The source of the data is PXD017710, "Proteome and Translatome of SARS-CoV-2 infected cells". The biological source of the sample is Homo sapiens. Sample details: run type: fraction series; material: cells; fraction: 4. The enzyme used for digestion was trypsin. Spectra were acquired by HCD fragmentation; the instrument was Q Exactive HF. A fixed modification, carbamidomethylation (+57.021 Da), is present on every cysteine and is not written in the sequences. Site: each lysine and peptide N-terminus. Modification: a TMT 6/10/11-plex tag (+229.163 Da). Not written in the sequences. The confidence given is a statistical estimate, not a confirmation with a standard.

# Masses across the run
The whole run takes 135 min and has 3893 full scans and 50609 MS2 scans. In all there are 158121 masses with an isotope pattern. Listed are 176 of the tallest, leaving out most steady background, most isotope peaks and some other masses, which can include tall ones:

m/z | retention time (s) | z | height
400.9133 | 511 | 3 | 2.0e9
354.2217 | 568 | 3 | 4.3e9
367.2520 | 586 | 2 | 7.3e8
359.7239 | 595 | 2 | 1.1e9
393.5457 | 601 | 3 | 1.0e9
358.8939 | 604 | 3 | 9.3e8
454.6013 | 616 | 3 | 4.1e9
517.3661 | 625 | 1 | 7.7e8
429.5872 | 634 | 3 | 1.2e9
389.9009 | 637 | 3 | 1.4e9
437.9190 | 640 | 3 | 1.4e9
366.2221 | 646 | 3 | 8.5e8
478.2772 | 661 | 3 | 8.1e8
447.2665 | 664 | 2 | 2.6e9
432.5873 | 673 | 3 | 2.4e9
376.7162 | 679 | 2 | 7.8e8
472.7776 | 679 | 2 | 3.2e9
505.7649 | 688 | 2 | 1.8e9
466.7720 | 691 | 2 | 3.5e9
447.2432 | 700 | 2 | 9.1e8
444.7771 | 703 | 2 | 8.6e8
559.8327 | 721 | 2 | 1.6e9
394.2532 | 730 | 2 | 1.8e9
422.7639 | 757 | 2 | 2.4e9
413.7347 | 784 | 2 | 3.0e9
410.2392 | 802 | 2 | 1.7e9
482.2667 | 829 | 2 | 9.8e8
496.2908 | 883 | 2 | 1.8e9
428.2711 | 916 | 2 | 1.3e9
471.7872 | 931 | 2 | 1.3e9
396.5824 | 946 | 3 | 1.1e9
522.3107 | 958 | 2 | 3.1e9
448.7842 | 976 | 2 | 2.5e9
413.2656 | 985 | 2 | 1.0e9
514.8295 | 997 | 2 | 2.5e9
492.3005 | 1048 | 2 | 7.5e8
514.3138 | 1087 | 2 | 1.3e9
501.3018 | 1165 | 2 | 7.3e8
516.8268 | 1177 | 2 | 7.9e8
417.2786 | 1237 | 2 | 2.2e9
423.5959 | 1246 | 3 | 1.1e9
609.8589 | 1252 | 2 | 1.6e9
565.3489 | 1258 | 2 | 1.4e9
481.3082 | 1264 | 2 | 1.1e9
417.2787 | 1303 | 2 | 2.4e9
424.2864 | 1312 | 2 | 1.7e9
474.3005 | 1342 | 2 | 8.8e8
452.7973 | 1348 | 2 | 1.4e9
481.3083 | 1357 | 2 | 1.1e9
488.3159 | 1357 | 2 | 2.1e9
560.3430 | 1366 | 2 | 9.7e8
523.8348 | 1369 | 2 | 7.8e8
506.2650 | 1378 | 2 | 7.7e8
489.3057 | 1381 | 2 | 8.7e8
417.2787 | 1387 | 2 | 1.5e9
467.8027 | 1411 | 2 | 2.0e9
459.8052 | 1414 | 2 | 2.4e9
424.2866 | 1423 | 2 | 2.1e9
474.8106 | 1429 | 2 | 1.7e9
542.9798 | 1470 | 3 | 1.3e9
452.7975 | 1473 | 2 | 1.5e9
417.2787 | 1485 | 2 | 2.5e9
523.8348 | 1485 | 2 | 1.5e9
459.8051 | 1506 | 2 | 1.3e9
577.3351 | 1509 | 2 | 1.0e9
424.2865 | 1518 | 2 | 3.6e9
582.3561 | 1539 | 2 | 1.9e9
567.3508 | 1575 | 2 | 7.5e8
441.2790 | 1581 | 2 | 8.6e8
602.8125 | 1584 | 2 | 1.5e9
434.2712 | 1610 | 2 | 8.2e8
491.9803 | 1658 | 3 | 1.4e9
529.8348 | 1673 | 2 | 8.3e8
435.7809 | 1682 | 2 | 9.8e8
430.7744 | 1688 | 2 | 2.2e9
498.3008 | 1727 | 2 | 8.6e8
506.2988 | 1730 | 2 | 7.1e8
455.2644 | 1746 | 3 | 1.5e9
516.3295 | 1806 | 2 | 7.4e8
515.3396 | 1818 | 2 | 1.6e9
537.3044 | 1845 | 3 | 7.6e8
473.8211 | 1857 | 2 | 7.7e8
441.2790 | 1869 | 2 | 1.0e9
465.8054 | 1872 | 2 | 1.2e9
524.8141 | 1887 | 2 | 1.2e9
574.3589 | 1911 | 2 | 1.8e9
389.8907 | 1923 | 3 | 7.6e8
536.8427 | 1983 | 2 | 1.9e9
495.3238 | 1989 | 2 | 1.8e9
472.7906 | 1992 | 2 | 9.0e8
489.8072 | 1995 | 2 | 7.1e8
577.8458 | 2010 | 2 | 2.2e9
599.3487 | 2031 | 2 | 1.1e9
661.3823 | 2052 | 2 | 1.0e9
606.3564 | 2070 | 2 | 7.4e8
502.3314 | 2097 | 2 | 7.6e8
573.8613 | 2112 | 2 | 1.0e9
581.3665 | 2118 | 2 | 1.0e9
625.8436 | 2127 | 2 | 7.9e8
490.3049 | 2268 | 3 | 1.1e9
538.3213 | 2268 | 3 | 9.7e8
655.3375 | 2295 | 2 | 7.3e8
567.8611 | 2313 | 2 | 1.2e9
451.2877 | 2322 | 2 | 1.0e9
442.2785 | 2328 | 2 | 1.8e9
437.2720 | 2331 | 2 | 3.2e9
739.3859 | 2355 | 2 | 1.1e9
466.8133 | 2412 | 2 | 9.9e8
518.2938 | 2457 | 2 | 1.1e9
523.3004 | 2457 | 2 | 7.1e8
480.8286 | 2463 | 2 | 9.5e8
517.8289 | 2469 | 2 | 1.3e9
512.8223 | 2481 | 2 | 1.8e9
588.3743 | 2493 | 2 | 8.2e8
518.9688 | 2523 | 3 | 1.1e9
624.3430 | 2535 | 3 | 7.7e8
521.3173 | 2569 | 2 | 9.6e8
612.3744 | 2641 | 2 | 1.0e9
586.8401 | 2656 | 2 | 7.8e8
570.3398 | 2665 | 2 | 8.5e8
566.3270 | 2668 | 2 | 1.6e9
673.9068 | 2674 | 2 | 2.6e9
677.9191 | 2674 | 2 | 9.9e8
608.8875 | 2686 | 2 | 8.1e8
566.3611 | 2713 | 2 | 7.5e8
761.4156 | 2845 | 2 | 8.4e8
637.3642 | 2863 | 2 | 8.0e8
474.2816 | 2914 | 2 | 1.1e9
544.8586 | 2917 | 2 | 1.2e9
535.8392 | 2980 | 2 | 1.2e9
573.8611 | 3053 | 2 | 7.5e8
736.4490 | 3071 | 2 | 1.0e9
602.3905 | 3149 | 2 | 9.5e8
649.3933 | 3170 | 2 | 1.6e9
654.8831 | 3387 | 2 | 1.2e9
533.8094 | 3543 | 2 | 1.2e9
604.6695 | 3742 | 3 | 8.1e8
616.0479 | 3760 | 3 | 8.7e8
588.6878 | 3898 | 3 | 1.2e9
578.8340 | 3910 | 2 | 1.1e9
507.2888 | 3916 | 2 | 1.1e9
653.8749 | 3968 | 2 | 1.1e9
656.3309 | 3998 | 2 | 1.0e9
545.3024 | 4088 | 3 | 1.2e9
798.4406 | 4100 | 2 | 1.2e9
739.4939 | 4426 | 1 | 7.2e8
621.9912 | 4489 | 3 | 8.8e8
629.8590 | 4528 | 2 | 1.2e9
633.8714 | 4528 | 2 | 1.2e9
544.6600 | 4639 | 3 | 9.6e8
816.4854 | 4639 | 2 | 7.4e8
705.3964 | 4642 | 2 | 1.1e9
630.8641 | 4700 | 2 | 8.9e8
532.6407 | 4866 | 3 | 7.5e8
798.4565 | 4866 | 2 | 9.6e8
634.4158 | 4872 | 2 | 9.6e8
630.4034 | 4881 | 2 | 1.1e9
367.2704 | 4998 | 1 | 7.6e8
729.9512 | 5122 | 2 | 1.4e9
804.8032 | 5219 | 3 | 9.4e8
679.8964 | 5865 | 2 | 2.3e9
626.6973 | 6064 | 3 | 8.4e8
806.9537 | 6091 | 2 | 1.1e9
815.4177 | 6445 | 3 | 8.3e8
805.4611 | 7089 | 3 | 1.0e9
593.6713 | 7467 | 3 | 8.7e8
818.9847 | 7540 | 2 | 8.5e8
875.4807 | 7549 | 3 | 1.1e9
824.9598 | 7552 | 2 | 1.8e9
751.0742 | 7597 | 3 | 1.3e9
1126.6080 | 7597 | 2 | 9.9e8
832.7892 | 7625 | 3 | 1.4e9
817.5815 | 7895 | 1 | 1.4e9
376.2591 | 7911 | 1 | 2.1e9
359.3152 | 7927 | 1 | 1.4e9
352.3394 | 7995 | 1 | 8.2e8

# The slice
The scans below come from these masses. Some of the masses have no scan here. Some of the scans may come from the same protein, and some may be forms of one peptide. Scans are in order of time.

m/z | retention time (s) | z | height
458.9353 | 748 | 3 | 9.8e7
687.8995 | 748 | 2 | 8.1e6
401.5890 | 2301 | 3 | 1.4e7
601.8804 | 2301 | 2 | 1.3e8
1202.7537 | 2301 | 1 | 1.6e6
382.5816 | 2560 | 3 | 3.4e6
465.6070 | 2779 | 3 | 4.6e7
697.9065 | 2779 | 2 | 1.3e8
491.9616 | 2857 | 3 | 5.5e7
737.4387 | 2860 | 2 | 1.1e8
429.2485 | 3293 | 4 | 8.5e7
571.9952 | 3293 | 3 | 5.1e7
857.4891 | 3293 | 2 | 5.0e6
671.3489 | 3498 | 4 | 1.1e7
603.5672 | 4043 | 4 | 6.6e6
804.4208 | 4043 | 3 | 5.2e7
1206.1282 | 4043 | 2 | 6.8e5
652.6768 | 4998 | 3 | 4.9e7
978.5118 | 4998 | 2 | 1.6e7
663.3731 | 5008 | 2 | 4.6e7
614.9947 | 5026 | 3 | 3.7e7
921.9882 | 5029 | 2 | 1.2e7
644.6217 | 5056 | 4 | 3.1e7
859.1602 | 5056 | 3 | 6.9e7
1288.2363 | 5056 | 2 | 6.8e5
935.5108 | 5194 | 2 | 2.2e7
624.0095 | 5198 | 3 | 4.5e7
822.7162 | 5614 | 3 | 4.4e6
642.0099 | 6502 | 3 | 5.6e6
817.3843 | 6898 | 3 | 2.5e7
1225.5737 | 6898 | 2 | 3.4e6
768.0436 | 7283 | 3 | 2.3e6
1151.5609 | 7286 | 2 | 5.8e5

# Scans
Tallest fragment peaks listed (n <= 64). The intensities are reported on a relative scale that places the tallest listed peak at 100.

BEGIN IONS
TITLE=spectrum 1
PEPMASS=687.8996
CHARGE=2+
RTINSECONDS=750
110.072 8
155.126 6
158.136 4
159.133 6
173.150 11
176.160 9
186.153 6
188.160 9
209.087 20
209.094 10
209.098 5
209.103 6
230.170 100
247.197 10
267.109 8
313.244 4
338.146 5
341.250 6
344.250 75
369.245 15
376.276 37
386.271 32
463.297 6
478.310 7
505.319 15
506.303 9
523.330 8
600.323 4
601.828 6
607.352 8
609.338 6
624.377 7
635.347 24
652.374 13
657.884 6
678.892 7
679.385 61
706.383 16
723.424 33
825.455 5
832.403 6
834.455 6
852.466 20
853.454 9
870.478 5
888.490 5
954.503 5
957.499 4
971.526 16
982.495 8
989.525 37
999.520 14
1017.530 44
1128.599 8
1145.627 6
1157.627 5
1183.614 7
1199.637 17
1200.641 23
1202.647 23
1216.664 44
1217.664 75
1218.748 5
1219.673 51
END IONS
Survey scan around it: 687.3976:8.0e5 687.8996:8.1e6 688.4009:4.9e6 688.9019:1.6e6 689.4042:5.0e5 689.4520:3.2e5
Putative peptide: RHEAFEK, probability 99%
From: Spectrin beta chain, non-erythrocytic 1 (SPTBN1, Q01082) (or a close relative)
Marked peaks: 110.072: H immonium, 230.170: tag ion, 338.146: internal-HEA, 376.276: y1, 386.271: b1, 505.319: y2, 506.303: b2-NH3, 523.330: b2, 624.377: a3, 635.347: b3-NH3, 652.374: b3, 678.892: prec-H2O²⁺, 679.385: prec-NH3²⁺, 706.383: b4-NH3, 834.455: y5-H2O, 852.466: y5, 853.454: b5-NH3, 870.478: b5, 971.526: a6, 982.495: b6-NH3, 989.525: y6, 999.520: b6

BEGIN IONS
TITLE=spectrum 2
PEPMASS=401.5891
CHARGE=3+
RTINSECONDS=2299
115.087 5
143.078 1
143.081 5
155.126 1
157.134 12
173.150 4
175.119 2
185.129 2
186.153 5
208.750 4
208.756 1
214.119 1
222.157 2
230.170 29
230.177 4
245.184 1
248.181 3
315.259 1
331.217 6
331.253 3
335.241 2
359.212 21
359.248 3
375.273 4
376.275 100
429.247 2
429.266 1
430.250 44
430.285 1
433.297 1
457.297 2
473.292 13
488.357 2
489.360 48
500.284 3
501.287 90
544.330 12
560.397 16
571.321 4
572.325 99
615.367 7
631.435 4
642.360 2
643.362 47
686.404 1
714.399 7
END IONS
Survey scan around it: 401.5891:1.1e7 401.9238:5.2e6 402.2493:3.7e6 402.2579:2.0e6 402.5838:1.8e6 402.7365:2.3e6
Putative peptide: EAAAAALK, probability 99%
From: NAD(P)H dehydrogenase [quinone] 1 (NQO1, P15559)
Marked peaks: 115.087: internal-AA-CO, 143.081: internal-AA, 157.134: internal-AL-CO, 185.129: internal-AL, 214.119: internal-AAA, 230.170: tag ion, 245.184: y2²⁺, 331.217: a1, 359.212: b1, 359.248: y1-NH3, 376.275: y1, 430.250: b2, 473.292: a3, 489.360: y2, 501.287: b3, 544.330: a4, 560.397: y3, 572.325: b4, 615.367: a5, 631.435: y4, 643.362: b5, 686.404: a6, 714.399: b6

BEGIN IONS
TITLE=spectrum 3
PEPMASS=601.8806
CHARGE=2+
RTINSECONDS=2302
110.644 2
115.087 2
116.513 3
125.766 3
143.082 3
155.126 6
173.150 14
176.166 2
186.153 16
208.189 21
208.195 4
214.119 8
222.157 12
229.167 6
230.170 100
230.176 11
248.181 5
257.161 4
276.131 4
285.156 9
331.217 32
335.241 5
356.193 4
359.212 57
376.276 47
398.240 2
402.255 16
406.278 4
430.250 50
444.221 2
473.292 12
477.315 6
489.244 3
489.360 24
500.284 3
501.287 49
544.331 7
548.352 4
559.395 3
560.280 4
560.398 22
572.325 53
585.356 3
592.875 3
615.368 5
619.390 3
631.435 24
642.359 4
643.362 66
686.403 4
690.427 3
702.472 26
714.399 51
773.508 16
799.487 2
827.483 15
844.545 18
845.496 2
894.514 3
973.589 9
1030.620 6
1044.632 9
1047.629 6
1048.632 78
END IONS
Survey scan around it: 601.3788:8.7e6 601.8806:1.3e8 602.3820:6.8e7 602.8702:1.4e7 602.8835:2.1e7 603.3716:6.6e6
Same neutral mass as scan 2, at another charge and at about the same time. The peaks in common include scan 2's b3, b4, b5, b6, y1, y2, y3 and y4.
Putative peptide: EAAAAALK, probability 99%
From: NAD(P)H dehydrogenase [quinone] 1 (NQO1, P15559)
Marked peaks: 115.087: internal-AA-CO, 143.082: internal-AA, 214.119: internal-AAA, 230.170: tag ion, 285.156: internal-AAAA, 331.217: a1, 359.212: b1, 376.276: y1, 402.255: a2, 430.250: b2, 473.292: a3, 489.360: y2, 501.287: b3, 544.331: a4, 560.398: y3, 572.325: b4, 592.875: prec-H2O²⁺, 615.368: a5, 631.435: y4, 643.362: b5, 686.403: a6, 702.472: y5, 714.399: b6, 773.508: y6, 799.487: a7, 827.483: b7, 844.545: y7

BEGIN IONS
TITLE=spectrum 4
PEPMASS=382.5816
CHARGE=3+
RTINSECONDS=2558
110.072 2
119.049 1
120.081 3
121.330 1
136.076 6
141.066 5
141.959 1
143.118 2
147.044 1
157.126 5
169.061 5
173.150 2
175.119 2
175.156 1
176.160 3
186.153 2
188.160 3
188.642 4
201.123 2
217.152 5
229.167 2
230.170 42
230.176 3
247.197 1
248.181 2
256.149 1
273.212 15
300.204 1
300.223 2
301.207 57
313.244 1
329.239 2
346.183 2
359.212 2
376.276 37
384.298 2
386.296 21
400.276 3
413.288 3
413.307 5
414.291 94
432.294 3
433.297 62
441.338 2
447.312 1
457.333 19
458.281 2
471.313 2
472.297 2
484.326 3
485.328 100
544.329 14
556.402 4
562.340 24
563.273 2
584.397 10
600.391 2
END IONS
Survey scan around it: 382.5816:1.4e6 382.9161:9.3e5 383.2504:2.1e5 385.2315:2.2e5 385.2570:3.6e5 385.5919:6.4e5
Putative peptide: ALAVEGK, probability 98%
From: Spectrin beta chain, non-erythrocytic 1 (SPTBN1, Q01082) (or a close relative)
Marked peaks: 188.642: y1²⁺, 217.152: y2²⁺, 230.170: tag ion, 273.212: a1, 301.207: b1, 376.276: y1, 386.296: a2, 414.291: b2, 433.297: y2, 457.333: a3, 485.328: b3, 544.329: y3-H2O, 556.402: a4, 562.340: y3, 584.397: b4

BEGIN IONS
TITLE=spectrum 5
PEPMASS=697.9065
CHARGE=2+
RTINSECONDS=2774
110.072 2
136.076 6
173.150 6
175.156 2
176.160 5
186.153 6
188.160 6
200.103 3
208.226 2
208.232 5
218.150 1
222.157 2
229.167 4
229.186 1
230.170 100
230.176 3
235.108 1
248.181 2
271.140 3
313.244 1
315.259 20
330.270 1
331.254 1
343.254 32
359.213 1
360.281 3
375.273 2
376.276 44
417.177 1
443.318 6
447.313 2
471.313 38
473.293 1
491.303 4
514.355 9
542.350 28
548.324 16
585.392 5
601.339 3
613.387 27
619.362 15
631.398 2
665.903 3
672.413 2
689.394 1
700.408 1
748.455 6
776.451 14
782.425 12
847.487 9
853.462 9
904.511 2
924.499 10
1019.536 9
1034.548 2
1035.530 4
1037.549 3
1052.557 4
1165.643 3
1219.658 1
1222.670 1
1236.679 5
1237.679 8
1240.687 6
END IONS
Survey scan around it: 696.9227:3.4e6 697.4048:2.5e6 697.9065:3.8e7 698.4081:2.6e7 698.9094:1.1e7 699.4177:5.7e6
Putative peptide: LQAAYAGDK, probability 99%
From: Spectrin beta chain, non-erythrocytic 1 (SPTBN1, Q01082)
Marked peaks: 136.076: Y immonium, 200.103: internal-QA, 230.170: tag ion, 235.108: internal-AY, 271.140: internal-QAA, 315.259: a1, 343.254: b1, 376.276: y1, 443.318: a2, 471.313: b2, 473.293: y2-H2O, 491.303: y2, 514.355: a3, 542.350: b3, 548.324: y3, 585.392: a4, 613.387: b4, 619.362: y4, 689.394: prec-NH3²⁺, 748.455: a5, 776.451: b5, 782.425: y5, 847.487: b6, 853.462: y6, 904.511: b7, 924.499: y7, 1019.536: b8, 1034.548: y8-H2O, 1035.530: y8-NH3, 1052.557: y8

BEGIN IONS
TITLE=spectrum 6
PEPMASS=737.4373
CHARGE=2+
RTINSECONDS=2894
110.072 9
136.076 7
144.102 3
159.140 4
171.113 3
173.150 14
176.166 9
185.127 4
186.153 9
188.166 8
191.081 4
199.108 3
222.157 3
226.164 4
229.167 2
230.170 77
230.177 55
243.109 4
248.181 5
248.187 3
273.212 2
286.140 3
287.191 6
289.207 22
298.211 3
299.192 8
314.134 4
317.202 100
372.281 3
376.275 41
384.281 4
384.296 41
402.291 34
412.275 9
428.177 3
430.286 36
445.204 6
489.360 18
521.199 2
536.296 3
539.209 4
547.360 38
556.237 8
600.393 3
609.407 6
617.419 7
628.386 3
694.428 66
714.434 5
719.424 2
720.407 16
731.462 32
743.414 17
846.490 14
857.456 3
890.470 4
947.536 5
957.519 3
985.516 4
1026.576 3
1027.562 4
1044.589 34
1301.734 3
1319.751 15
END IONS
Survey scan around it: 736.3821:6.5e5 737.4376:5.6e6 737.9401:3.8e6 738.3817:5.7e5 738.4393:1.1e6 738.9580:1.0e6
Putative peptide: SIPTDNQIK, probability 99%
From: NAD(P)H dehydrogenase [quinone] 1 (NQO1, P15559)
Marked peaks: 171.113: internal-PT-CO, 199.108: internal-PT, 230.170: tag ion, 243.109: internal-NQ, 289.207: a1, 314.134: internal-PTD, 317.202: b1, 376.275: y1, 402.291: a2, 412.275: b2-H2O, 428.177: internal-PTDN, 430.286: b2, 489.360: y2, 556.237: internal-PTDNQ, 600.393: y3-NH3, 617.419: y3, 628.386: b4, 714.434: y4-NH3, 731.462: y4, 743.414: b5, 846.490: y5, 857.456: b6, 947.536: y6, 957.519: a7, 985.516: b7, 1026.576: y7-H2O, 1027.562: y7-NH3, 1044.589: y7

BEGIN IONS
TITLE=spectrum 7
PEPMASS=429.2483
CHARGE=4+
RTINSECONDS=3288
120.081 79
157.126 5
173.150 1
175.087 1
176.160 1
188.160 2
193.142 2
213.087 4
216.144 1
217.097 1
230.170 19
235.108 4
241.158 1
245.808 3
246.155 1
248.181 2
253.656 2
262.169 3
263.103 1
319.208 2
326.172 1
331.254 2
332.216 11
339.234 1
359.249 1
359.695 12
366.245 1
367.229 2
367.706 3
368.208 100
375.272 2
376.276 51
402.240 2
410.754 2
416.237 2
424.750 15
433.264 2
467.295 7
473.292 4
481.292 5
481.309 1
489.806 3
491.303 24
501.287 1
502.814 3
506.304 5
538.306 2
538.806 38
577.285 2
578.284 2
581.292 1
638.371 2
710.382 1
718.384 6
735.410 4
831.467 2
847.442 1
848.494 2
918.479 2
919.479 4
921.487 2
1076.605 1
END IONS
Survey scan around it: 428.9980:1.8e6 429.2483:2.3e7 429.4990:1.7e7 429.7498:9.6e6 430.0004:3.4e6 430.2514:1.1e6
Putative peptide: HRPDLIDFDK, probability 99%
From: Spectrin beta chain, non-erythrocytic 1 (SPTBN1, Q01082) (or a close relative)
Marked peaks: 120.081: F immonium, 213.087: internal-PD, 230.170: tag ion, 235.108: internal-DF-CO, 245.808: b4³⁺, 246.155: y2²⁺, 253.656: b2-NH3²⁺, 262.169: b2²⁺, 263.103: internal-DF, 326.172: internal-PDL, 339.234: a1, 359.249: y1-NH3, 359.695: b4-NH3²⁺, 367.229: b1, 368.208: b4²⁺, 376.276: y1, 416.237: b5-NH3²⁺, 424.750: b5²⁺, 473.292: y2-H2O, 481.292: b6²⁺, 491.303: y2, 506.304: b2-NH3, 538.806: b7²⁺, 638.371: y3, 718.384: b4-NH3, 735.410: b4, 831.467: b5-NH3, 848.494: b5, 1076.605: b7

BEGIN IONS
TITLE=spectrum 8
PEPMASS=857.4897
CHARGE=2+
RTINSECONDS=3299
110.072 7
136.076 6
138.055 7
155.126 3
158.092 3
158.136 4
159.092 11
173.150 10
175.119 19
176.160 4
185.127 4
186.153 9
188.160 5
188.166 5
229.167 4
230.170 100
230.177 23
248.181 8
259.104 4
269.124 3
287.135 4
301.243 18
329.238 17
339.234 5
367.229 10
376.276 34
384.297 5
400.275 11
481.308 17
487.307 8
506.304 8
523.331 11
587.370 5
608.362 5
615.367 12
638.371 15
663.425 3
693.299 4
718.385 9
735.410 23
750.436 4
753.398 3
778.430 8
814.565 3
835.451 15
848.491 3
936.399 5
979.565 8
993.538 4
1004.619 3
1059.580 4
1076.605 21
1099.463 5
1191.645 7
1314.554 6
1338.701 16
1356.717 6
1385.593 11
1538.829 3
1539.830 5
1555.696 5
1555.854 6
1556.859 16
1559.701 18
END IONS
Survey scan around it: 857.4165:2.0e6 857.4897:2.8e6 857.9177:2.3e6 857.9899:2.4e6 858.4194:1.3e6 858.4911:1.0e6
The same neutral mass as scan 7, in a different charge state and at about the same time. The peaks in common include that scan's b1, b4, b5, b7, y1 and y3.
Putative peptide: HRPDLIDFDK, probability 99%
From: Spectrin beta chain, non-erythrocytic 1 (SPTBN1, Q01082) (or a close relative)
Marked peaks: 110.072: H immonium, 230.170: tag ion, 339.234: a1, 367.229: b1, 376.276: y1, 506.304: b2-NH3, 523.331: b2, 638.371: y3, 718.385: b4-NH3, 735.410: b4, 753.398: y4, 848.491: b5, 979.565: y6, 1059.580: b7-NH3, 1076.605: b7, 1191.645: y8, 1338.701: b9

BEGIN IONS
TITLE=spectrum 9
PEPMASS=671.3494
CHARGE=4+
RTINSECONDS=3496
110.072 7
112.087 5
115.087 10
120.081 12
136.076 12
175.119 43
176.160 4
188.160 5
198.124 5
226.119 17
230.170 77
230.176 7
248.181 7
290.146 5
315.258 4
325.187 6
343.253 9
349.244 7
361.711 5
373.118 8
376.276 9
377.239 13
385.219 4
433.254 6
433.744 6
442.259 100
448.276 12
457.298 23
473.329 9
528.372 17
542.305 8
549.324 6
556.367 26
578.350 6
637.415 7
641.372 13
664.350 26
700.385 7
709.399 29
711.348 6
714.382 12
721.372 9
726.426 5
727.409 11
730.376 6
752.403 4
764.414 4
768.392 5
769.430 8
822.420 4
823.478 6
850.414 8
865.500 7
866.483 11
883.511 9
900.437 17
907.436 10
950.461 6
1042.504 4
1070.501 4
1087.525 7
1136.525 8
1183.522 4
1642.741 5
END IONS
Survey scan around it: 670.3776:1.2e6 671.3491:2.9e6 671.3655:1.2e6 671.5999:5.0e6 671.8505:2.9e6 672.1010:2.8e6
Putative peptide: FATDGEGYKPCDPQVIRDR, probability 99%
From: Spectrin beta chain, non-erythrocytic 1 (SPTBN1, Q01082)
Marked peaks: 112.087: R-NH3 immonium, 120.081: F immonium, 136.076: Y immonium, 175.119: y1, 198.124: internal-PQ-CO, 226.119: internal-PQ, 230.170: tag ion, 290.146: y2, 325.187: internal-PQV, 349.244: a1, 373.118: internal-PCD, 377.239: b1, 385.219: y6-NH3²⁺, 433.254: y7-H2O²⁺, 433.744: y7-NH3²⁺, 442.259: y7²⁺, 448.276: b2, 542.305: y4-NH3, 549.324: b3, 578.350: internal-GYK, 641.372: y5-NH3, 664.350: b4, 709.399: internal-PQVIRD, 714.382: b9²⁺, 721.372: b5, 730.376: internal-KPCD, 769.430: y6-NH3, 822.420: a6, 850.414: b6, 865.500: y7-H2O, 866.483: y7-NH3, 883.511: y7, 900.437: b12²⁺, 907.436: b7, 1042.504: a8, 1070.501: b8

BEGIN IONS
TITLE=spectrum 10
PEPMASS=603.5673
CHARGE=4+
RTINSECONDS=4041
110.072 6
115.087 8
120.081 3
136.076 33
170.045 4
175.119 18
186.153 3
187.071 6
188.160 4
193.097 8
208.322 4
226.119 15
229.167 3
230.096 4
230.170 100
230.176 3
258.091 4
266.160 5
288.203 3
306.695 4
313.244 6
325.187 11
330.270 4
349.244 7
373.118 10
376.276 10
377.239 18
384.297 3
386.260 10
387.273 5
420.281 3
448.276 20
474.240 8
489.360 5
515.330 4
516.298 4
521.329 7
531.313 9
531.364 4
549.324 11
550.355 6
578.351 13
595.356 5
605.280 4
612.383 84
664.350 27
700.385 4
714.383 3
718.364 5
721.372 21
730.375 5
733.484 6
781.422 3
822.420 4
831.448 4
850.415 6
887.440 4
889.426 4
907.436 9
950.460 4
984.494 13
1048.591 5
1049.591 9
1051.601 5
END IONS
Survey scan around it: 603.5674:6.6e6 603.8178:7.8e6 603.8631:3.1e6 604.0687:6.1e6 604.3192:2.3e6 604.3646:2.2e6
Relative to scan 9, the neutral mass is about 271.13 Da lighter. Shared peaks include that scan's b2, b3, b4, b5, b6, b7, b9²⁺ and y1. Moved by the same mass, divided by the ion's charge: that scan's y7 to 612.383 (y5 here), y7²⁺ to 306.695 (y5²⁺ here).
Putative peptide: FATDGEGYKPCDPQVIR, probability 99%
From: Spectrin beta chain, non-erythrocytic 1 (SPTBN1, Q01082)
Marked peaks: 120.081: F immonium, 136.076: Y immonium, 175.119: y1, 187.071: internal-GE, 226.119: internal-PQ, 230.096: internal-PC-CO, 230.170: tag ion, 258.091: internal-PC, 288.203: y2, 306.695: y5²⁺, 325.187: internal-PQV, 349.244: a1, 373.118: internal-PCD, 377.239: b1, 387.273: y3, 420.281: a2, 448.276: b2, 515.330: y4, 521.329: a3, 531.313: b3-H2O, 549.324: b3, 578.351: internal-GYK, 595.356: y5-NH3, 612.383: y5, 664.350: b4, 714.383: b9²⁺, 721.372: b5, 730.375: internal-KPCD, 781.422: y11²⁺, 822.420: a6, 850.415: b6, 887.440: y7, 889.426: b7-H2O, 907.436: b7, 984.494: y8

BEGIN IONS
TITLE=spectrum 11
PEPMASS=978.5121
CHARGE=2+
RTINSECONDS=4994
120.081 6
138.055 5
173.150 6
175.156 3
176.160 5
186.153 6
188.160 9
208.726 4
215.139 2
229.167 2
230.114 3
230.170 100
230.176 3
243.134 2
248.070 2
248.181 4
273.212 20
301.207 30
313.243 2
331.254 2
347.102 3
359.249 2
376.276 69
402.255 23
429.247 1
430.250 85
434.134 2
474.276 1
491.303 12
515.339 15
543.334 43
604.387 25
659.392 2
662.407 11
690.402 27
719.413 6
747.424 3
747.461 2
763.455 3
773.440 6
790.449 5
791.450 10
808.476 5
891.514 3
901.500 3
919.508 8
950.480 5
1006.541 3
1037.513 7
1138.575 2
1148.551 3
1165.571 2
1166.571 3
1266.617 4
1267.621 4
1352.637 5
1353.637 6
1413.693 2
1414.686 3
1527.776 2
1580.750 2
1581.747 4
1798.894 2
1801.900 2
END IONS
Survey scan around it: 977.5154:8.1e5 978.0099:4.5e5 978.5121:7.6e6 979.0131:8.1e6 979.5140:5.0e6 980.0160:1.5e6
Putative peptide: AELFTQSCADLDK, probability 99%
From: Spectrin beta chain, non-erythrocytic 1 (SPTBN1, Q01082)
Marked peaks: 120.081: F immonium, 215.139: internal-EL-CO, 230.114: internal-TQ, 230.170: tag ion, 243.134: internal-EL, 248.070: internal-SC, 273.212: a1, 301.207: b1, 347.102: internal-CAD, 359.249: y1-NH3, 376.276: y1, 402.255: a2, 430.250: b2, 434.134: internal-SCAD, 474.276: y2-NH3, 491.303: y2, 515.339: a3, 543.334: b3, 604.387: y3, 662.407: a4, 690.402: b4, 719.413: y4, 763.455: a5, 773.440: b5-H2O, 790.449: y5, 791.450: b5, 891.514: a6, 901.500: b6-H2O, 919.508: b6, 950.480: y6, 1006.541: b7, 1037.513: y7, 1138.575: a8, 1148.551: b8-H2O, 1165.571: y8, 1166.571: b8, 1266.617: y9, 1267.621: y9 isotope, 1352.637: b10, 1353.637: b10 isotope, 1413.693: y10, 1414.686: y10 isotope, 1580.750: b12, 1581.747: b12 isotope

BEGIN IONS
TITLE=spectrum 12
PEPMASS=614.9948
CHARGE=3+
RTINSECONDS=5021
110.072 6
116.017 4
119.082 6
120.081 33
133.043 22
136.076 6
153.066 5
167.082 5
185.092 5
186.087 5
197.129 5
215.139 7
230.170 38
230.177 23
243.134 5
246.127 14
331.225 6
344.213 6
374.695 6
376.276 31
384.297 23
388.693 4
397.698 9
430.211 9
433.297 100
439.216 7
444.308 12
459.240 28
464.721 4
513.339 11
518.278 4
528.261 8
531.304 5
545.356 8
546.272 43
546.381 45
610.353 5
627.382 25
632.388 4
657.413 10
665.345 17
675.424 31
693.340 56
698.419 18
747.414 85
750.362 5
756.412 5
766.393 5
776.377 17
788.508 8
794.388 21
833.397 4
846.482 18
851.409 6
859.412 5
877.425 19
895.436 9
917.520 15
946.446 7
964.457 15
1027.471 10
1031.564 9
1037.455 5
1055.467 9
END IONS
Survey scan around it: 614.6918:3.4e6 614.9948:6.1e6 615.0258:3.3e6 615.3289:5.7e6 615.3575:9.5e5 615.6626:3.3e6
Putative peptide: NDSFTTCIELGK, probability 99%
From: Spectrin beta chain, non-erythrocytic 1 (SPTBN1, Q01082)
Marked peaks: 120.081: F immonium, 133.043: C(cam) immonium, 215.139: internal-IE-CO, 230.170: tag ion, 243.134: internal-IE, 344.213: b1, 376.276: y1, 433.297: y2, 459.240: b2, 518.278: a3, 528.261: b3-H2O, 546.272: b3, 546.381: y3, 657.413: y4-H2O, 665.345: a4, 675.424: y4, 693.340: b4, 766.393: a5, 776.377: b5-H2O, 788.508: y5, 794.388: b5, 877.425: b6-H2O, 895.436: b6, 1027.471: a7, 1037.455: b7-H2O, 1055.467: b7

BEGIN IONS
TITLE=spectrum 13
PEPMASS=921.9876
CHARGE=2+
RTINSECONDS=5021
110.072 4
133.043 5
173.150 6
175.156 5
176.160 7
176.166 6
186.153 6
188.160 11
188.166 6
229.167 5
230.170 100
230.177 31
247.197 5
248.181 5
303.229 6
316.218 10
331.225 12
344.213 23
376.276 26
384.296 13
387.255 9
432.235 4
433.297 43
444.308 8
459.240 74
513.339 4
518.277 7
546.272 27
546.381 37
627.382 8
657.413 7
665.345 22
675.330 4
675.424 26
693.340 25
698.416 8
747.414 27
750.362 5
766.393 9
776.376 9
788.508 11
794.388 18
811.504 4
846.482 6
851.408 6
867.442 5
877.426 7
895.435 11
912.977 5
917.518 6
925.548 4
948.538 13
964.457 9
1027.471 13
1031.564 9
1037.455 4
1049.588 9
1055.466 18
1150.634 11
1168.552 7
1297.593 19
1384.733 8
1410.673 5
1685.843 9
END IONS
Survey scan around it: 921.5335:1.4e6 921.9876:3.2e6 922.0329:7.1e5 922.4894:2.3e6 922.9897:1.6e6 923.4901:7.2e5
Same neutral mass as scan 12, at another charge and at about the same time. Shared peaks include scan 12's b5, b6, b7, y1, y2, y3, y4 and y5.
Putative peptide: NDSFTTCIELGK, probability 99%
From: Spectrin beta chain, non-erythrocytic 1 (SPTBN1, Q01082)
Marked peaks: 133.043: C(cam) immonium, 230.170: tag ion, 316.218: a1, 344.213: b1, 376.276: y1, 433.297: y2, 459.240: b2, 518.277: a3, 546.272: b3, 546.381: y3, 657.413: y4-H2O, 665.345: a4, 675.330: b4-H2O, 675.424: y4, 693.340: b4, 766.393: a5, 776.376: b5-H2O, 788.508: y5, 794.388: b5, 867.442: a6, 877.426: b6-H2O, 895.435: b6, 912.977: prec-H2O²⁺, 948.538: y6, 1027.471: a7, 1037.455: b7-H2O, 1049.588: y7, 1055.466: b7, 1150.634: y8, 1168.552: b8, 1297.593: b9, 1384.733: y10, 1410.673: b10

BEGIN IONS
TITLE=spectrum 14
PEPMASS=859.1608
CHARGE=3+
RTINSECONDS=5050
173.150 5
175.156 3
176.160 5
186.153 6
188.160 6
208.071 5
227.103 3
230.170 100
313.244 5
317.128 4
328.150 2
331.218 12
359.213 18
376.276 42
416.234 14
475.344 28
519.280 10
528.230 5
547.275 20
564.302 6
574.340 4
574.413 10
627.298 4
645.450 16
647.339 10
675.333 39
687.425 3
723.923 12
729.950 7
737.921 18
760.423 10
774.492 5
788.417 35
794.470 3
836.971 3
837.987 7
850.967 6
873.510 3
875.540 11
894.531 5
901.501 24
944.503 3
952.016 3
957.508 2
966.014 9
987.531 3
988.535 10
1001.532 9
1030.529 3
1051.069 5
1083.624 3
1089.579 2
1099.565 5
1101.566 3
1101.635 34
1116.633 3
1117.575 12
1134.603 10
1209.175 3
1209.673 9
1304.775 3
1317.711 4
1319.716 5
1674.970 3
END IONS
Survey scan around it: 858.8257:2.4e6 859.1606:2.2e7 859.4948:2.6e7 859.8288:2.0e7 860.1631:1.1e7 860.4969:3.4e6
Putative peptide: EGMQLISEKPETEAVVK, probability 99%
From: Spectrin beta chain, non-erythrocytic 1 (SPTBN1, Q01082)
Marked peaks: 227.103: internal-PE, 230.170: tag ion, 317.128: internal-GMQ, 328.150: internal-PET, 331.218: a1, 359.213: b1, 376.276: y1, 416.234: b2, 475.344: y2, 519.280: a3, 528.230: internal-PETEA, 547.275: b3, 574.340: internal-SEK, 574.413: y3, 627.298: internal-PETEAV, 645.450: y4, 647.339: a4, 675.333: b4, 687.425: internal-ISEK, 729.950: y9²⁺, 737.921: b9²⁺, 760.423: a5, 774.492: y5, 788.417: b5, 794.470: y10²⁺, 837.987: y11²⁺, 850.967: b11²⁺, 873.510: a6, 875.540: y6, 894.531: y12²⁺, 901.501: b6, 957.508: b13-NH3²⁺, 966.014: b13²⁺, 988.535: b7, 1001.532: b14²⁺, 1051.069: b15²⁺, 1083.624: y8-H2O, 1089.579: a8, 1099.565: b8-H2O, 1101.635: y8, 1117.575: b8, 1674.970: y11

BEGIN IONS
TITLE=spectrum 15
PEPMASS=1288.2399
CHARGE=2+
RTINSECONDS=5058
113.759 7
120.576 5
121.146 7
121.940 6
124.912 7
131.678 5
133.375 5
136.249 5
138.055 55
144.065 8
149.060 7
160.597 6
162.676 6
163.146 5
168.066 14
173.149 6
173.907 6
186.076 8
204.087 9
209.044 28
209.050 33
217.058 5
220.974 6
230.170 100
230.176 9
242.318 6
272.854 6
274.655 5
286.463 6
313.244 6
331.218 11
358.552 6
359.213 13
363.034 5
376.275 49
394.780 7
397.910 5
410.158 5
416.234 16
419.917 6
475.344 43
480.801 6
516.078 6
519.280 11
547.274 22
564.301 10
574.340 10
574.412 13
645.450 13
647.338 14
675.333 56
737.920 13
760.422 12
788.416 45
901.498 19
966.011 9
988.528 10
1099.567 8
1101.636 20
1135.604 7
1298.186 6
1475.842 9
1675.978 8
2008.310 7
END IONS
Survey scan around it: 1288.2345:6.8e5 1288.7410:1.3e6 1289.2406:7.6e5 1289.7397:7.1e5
Same neutral mass as scan 14, at another charge and at about the same time. The peaks in common include scan 14's b7, b9²⁺, b13²⁺, y1, y2, y3, y4 and y8.
Putative peptide: EGMQLISEKPETEAVVK, probability 99%
From: Spectrin beta chain, non-erythrocytic 1 (SPTBN1, Q01082)
Marked peaks: 230.170: tag ion, 331.218: a1, 359.213: b1, 376.275: y1, 416.234: b2, 475.344: y2, 519.280: a3, 547.274: b3, 574.340: internal-SEK, 574.412: y3, 645.450: y4, 647.338: a4, 675.333: b4, 737.920: b9²⁺, 760.422: a5, 788.416: b5, 901.498: b6, 966.011: b13²⁺, 988.528: b7, 1099.567: b8-H2O, 1101.636: y8

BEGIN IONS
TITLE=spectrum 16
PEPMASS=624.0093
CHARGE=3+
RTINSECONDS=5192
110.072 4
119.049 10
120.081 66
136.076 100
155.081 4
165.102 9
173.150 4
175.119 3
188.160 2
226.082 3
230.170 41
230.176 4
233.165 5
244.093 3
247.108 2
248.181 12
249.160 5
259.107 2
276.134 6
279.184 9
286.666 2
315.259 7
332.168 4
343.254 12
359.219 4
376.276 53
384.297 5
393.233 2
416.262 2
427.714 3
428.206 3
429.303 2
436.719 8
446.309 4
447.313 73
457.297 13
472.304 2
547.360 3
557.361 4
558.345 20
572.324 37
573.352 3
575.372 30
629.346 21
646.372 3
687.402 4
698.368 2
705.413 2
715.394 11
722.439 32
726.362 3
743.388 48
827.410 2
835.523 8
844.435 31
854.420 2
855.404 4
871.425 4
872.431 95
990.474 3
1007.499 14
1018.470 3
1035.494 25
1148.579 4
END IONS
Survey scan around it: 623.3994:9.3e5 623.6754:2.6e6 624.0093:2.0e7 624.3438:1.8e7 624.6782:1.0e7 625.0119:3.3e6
Putative peptide: LNDGNEYLFQAK, probability 99%
From: Spectrin beta chain, non-erythrocytic 1 (SPTBN1, Q01082)
Marked peaks: 120.081: F immonium, 136.076: Y immonium, 226.082: internal-NE-H2O, 230.170: tag ion, 244.093: internal-NE, 276.134: internal-FQ, 315.259: a1, 343.254: b1, 376.276: y1, 429.303: a2, 447.313: y2, 457.297: b2, 557.361: y3-H2O, 558.345: y3-NH3, 572.324: b3, 575.372: y3, 629.346: b4, 705.413: y4-NH3, 715.394: a5, 722.439: y4, 726.362: b5-NH3, 743.388: b5, 835.523: y5, 844.435: a6, 854.420: b6-H2O, 855.404: b6-NH3, 872.431: b6, 1007.499: a7, 1018.470: b7-NH3, 1035.494: b7, 1148.579: b8

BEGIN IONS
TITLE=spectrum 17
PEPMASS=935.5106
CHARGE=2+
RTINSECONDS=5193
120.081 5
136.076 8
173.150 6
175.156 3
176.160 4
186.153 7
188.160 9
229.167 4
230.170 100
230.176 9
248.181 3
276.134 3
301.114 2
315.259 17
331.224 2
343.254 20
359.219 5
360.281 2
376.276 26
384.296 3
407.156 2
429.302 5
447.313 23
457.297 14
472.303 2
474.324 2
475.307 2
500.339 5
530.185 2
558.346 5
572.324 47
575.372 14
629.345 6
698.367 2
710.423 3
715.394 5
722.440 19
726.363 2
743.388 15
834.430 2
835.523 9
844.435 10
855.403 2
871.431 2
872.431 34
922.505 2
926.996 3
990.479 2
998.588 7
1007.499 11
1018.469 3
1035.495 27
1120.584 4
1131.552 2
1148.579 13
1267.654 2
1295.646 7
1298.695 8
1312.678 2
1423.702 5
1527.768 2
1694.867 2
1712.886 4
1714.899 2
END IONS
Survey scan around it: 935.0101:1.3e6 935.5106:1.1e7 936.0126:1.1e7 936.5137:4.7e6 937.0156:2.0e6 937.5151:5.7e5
Same neutral mass as scan 16, in a different charge state and at about the same time. Shared peaks include that scan's b6, b7, b8, y1, y2, y3, y4 and y5.
Putative peptide: LNDGNEYLFQAK, probability 99%
From: Spectrin beta chain, non-erythrocytic 1 (SPTBN1, Q01082)
Marked peaks: 120.081: F immonium, 136.076: Y immonium, 230.170: tag ion, 276.134: internal-FQ, 301.114: internal-GNE, 315.259: a1, 343.254: b1, 376.276: y1, 407.156: internal-NEY, 429.302: a2, 447.313: y2, 457.297: b2, 558.346: y3-NH3, 572.324: b3, 575.372: y3, 629.345: b4, 715.394: a5, 722.440: y4, 726.363: b5-NH3, 743.388: b5, 835.523: y5, 844.435: a6, 855.403: b6-NH3, 872.431: b6, 926.996: prec-NH3²⁺, 998.588: y6, 1007.499: a7, 1018.469: b7-NH3, 1035.495: b7, 1120.584: a8, 1131.552: b8-NH3, 1148.579: b8, 1267.654: a9, 1295.646: b9, 1298.695: y9, 1423.702: b10, 1527.768: y11

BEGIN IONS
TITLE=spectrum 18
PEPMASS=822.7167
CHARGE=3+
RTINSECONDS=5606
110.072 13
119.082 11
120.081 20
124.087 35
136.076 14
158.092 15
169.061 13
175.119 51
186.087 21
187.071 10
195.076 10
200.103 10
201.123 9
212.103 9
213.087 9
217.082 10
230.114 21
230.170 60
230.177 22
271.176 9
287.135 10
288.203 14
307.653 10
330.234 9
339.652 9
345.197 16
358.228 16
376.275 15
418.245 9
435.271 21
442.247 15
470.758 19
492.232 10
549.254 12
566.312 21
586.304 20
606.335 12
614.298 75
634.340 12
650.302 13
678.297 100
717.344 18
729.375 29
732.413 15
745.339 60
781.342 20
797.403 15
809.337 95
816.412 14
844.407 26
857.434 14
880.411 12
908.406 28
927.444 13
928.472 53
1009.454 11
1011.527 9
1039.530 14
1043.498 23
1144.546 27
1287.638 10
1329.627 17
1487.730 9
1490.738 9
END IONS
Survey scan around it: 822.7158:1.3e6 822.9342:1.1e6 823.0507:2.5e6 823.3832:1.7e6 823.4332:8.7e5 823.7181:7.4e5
Putative peptide: DM[+15.9949]GEMVTQGQTDAQYMFLR, probability 99%
From: Spectrin beta chain, non-erythrocytic 1 (SPTBN1, Q01082)
Marked peaks: 120.081: F immonium, 136.076: Y immonium, 158.092: y1-NH3, 169.061: internal-GE-H2O, 175.119: y1, 186.087: internal-QG, 187.071: internal-GE, 200.103: internal-AQ, 201.123: internal-VT, 212.103: internal-TQ-H2O, 217.082: internal-TD, 230.114: internal-TQ, 230.170: tag ion, 271.176: y2-NH3, 287.135: internal-TQG, 288.203: y2, 345.197: b1, 418.245: y3-NH3, 435.271: y3, 492.232: b2, 549.254: b3, 566.312: y4, 614.298: b4-CH4SO, 650.302: a4, 678.297: b4, 729.375: y5, 745.339: b5-CH4SO, 781.342: a5, 809.337: b5, 844.407: b6-CH4SO, 857.434: y6, 880.411: a6, 908.406: b6, 928.472: y7, 1009.454: b7, 1043.498: y8, 1144.546: y9, 1329.627: y11

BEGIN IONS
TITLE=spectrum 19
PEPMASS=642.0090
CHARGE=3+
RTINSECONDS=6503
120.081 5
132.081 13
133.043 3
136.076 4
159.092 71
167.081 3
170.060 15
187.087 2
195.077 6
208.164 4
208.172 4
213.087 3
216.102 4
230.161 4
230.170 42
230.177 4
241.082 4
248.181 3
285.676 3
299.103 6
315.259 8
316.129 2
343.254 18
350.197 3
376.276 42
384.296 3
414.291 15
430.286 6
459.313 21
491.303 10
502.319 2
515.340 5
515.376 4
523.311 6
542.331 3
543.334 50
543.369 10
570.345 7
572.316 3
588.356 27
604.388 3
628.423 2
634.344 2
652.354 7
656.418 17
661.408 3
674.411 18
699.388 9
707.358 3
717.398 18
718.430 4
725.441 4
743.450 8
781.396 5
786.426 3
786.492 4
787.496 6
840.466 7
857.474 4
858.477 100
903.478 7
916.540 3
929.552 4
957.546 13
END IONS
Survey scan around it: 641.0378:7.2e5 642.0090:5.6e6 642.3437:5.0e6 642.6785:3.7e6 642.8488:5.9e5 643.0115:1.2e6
Putative peptide: LAEISDVWEEM[+15.9949]K, probability 99%
From: Spectrin beta chain, non-erythrocytic 1 (SPTBN1, Q01082)
Marked peaks: 159.092: W immonium, 230.170: tag ion, 315.259: a1, 316.129: internal-WE, 343.254: b1, 376.276: y1, 414.291: b2, 459.313: y2-CH4SO, 515.340: a3, 523.311: y2, 543.334: b3, 588.356: y3-CH4SO, 628.423: a4, 634.344: y3-H2O, 652.354: y3, 656.418: b4, 717.398: y4-CH4SO, 725.441: b5-H2O, 743.450: b5, 781.396: y4, 840.466: b6-H2O, 858.477: b6, 903.478: y5-CH4SO, 929.552: a7, 957.546: b7

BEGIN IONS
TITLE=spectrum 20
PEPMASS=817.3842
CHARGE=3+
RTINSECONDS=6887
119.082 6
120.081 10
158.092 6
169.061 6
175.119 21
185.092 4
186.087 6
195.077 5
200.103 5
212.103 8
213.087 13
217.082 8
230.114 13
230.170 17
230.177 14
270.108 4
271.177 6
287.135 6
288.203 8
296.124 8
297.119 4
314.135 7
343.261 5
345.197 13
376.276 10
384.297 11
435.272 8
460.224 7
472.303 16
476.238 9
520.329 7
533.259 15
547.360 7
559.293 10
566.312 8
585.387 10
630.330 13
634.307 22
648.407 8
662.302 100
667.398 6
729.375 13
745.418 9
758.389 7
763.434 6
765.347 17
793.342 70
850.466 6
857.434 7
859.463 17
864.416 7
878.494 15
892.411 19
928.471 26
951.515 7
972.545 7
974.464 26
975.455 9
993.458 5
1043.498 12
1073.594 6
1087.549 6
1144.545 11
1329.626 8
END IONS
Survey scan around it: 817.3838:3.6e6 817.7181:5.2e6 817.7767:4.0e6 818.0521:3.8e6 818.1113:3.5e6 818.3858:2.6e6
Relative to scan 18, the neutral mass is about 16.00 Da lighter. Shared peaks include that scan's y3, y4, y5, y6, y7, y8, y9 and y11. Shifted by that mass: that scan's b2 to 476.238, b3 to 533.259, b4 to 662.302, b5 to 793.342, b6 to 892.411.
Putative peptide: DMGEMVTQGQTDAQYMFLR, probability 99%
From: Spectrin beta chain, non-erythrocytic 1 (SPTBN1, Q01082)
Marked peaks: 120.081: F immonium, 158.092: y1-NH3, 175.119: y1, 186.087: internal-QG, 200.103: internal-AQ, 212.103: internal-TQ-H2O, 217.082: internal-TD, 230.114: internal-TQ, 230.170: tag ion, 271.177: y2-NH3, 287.135: internal-TQG, 288.203: y2, 345.197: b1, 435.272: y3, 460.224: internal-MVTQ, 476.238: b2, 533.259: b3, 566.312: y4, 634.307: a4, 662.302: b4, 729.375: y5, 765.347: a5, 793.342: b5, 857.434: y6, 864.416: a6, 892.411: b6, 928.471: y7, 975.455: b7-H2O, 993.458: b7, 1043.498: y8, 1144.545: y9, 1329.626: y11

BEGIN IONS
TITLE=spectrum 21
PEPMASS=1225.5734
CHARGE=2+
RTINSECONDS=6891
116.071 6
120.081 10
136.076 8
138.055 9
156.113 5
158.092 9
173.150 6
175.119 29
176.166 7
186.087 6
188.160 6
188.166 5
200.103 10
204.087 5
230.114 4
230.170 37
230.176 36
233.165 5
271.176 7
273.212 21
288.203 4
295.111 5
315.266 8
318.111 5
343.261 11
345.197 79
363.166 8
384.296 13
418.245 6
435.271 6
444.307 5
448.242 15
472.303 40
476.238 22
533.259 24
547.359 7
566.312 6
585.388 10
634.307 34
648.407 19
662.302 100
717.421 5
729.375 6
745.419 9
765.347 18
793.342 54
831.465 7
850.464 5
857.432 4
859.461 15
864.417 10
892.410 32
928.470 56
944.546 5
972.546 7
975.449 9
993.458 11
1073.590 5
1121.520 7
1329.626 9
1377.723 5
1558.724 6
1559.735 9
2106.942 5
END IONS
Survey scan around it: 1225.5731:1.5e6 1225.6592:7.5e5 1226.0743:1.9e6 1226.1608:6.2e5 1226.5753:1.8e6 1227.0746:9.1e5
Same neutral mass as scan 20, in a different charge state and at about the same time. The peaks in common include scan 20's y1, y2, y3, y4, y5, y6, y7 and y11.
Putative peptide: DMGEMVTQGQTDAQYMFLR, probability 99%
From: Spectrin beta chain, non-erythrocytic 1 (SPTBN1, Q01082)
Marked peaks: 120.081: F immonium, 136.076: Y immonium, 158.092: y1-NH3, 175.119: y1, 186.087: internal-QG, 200.103: internal-AQ, 230.114: internal-TQ, 230.170: tag ion, 271.176: y2-NH3, 288.203: y2, 295.111: internal-YM, 318.111: internal-MGE, 345.197: b1, 363.166: internal-AQY, 418.245: y3-NH3, 435.271: y3, 448.242: a2, 476.238: b2, 533.259: b3, 566.312: y4, 634.307: a4, 662.302: b4, 729.375: y5, 765.347: a5, 793.342: b5, 857.432: y6, 864.417: a6, 892.410: b6, 928.470: y7, 975.449: b7-H2O, 993.458: b7, 1121.520: b8, 1329.626: y11, 1558.724: y13, 1559.735: y13 isotope

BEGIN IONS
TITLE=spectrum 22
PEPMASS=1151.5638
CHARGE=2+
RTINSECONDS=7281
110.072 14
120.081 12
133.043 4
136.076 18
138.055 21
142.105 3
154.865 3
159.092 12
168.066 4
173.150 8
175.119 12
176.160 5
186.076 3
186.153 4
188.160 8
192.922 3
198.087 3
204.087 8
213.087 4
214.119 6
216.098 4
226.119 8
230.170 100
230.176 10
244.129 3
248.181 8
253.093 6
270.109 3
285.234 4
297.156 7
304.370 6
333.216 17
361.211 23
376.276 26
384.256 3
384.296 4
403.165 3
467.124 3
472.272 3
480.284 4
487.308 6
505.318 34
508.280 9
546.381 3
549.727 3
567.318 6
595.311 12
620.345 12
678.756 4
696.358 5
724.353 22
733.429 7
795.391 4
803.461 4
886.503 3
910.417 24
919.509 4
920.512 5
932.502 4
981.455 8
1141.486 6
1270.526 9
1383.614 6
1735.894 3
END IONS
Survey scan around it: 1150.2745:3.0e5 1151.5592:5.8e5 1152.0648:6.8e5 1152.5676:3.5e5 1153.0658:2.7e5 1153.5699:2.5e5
Putative peptide: MFSEADACELWIDEK, probability 99%
From: Spectrin beta chain, non-erythrocytic 1 (SPTBN1, Q01082)
Marked peaks: 120.081: F immonium, 133.043: C(cam) immonium, 159.092: W immonium, 230.170: tag ion, 333.216: a1, 361.211: b1, 376.276: y1, 403.165: internal-CEL, 480.284: a2, 487.308: y2-H2O, 505.318: y2, 508.280: b2, 567.318: a3, 595.311: b3, 620.345: y3, 696.358: a4, 724.353: b4, 733.429: y4, 795.391: b5, 910.417: b6, 919.509: y5, 981.455: b7, 1141.486: b8, 1270.526: b9, 1383.614: b10

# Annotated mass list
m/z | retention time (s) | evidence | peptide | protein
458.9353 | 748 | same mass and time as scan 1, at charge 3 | RHEAFEK | SPTBN1 (or a close relative)
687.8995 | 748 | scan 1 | RHEAFEK | SPTBN1 (or a close relative)
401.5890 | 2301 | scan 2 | EAAAAALK | NQO1
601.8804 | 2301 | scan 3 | EAAAAALK | NQO1
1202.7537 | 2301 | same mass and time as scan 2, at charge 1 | EAAAAALK | NQO1
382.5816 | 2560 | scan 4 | ALAVEGK | SPTBN1 (or a close relative)
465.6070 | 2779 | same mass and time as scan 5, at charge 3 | LQAAYAGDK | SPTBN1
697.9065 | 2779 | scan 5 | LQAAYAGDK | SPTBN1
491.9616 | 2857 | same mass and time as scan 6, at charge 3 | SIPTDNQIK | NQO1
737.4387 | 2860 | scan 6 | SIPTDNQIK | NQO1
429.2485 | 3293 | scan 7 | HRPDLIDFDK | SPTBN1 (or a close relative)
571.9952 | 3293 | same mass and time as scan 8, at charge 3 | HRPDLIDFDK | SPTBN1 (or a close relative)
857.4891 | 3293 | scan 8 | HRPDLIDFDK | SPTBN1 (or a close relative)
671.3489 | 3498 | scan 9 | FATDGEGYKPCDPQVIRDR | SPTBN1
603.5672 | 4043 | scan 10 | FATDGEGYKPCDPQVIR | SPTBN1
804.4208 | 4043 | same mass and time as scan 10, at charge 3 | FATDGEGYKPCDPQVIR | SPTBN1
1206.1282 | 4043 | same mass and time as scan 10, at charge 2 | FATDGEGYKPCDPQVIR | SPTBN1
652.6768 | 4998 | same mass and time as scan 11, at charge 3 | AELFTQSCADLDK | SPTBN1
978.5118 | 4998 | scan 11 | AELFTQSCADLDK | SPTBN1
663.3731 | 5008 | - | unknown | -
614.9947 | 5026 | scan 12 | NDSFTTCIELGK | SPTBN1
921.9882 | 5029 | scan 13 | NDSFTTCIELGK | SPTBN1
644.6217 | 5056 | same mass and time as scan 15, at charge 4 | EGMQLISEKPETEAVVK | SPTBN1
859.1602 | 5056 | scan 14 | EGMQLISEKPETEAVVK | SPTBN1
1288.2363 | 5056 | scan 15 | EGMQLISEKPETEAVVK | SPTBN1
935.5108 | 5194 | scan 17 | LNDGNEYLFQAK | SPTBN1
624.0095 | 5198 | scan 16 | LNDGNEYLFQAK | SPTBN1
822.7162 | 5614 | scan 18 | DM[+15.9949]GEMVTQGQTDAQYMFLR | SPTBN1
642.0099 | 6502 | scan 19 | LAEISDVWEEM[+15.9949]K | SPTBN1
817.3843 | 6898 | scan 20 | DMGEMVTQGQTDAQYMFLR | SPTBN1
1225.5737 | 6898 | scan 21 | DMGEMVTQGQTDAQYMFLR | SPTBN1
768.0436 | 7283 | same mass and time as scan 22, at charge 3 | MFSEADACELWIDEK | SPTBN1
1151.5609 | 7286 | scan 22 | MFSEADACELWIDEK | SPTBN1

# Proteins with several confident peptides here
- Scans 1, 4, 5, 7, 8, 9, 10, 11, 12, 13, 14, 15, 16, 17, 18, 19, 20, 21 and 22: 13 peptides of Spectrin beta chain, non-erythrocytic 1 (SPTBN1, Q01082). These scans cover residues 215-224, 282-288, 594-612, 854-868, 1037-1048, 1123-1141, 1336-1352, 1382-1394, 1870-1878, 1964-1975, 2058-2064 and 2279-2290 of its 2364 residues. 3 of the peptides could also come from a close relative.
- Scans 2, 3 and 6: 2 peptides of NAD(P)H dehydrogenase [quinone] 1 (NQO1, P15559). These scans cover residues 24-31 and 263-271 of its 274 residues.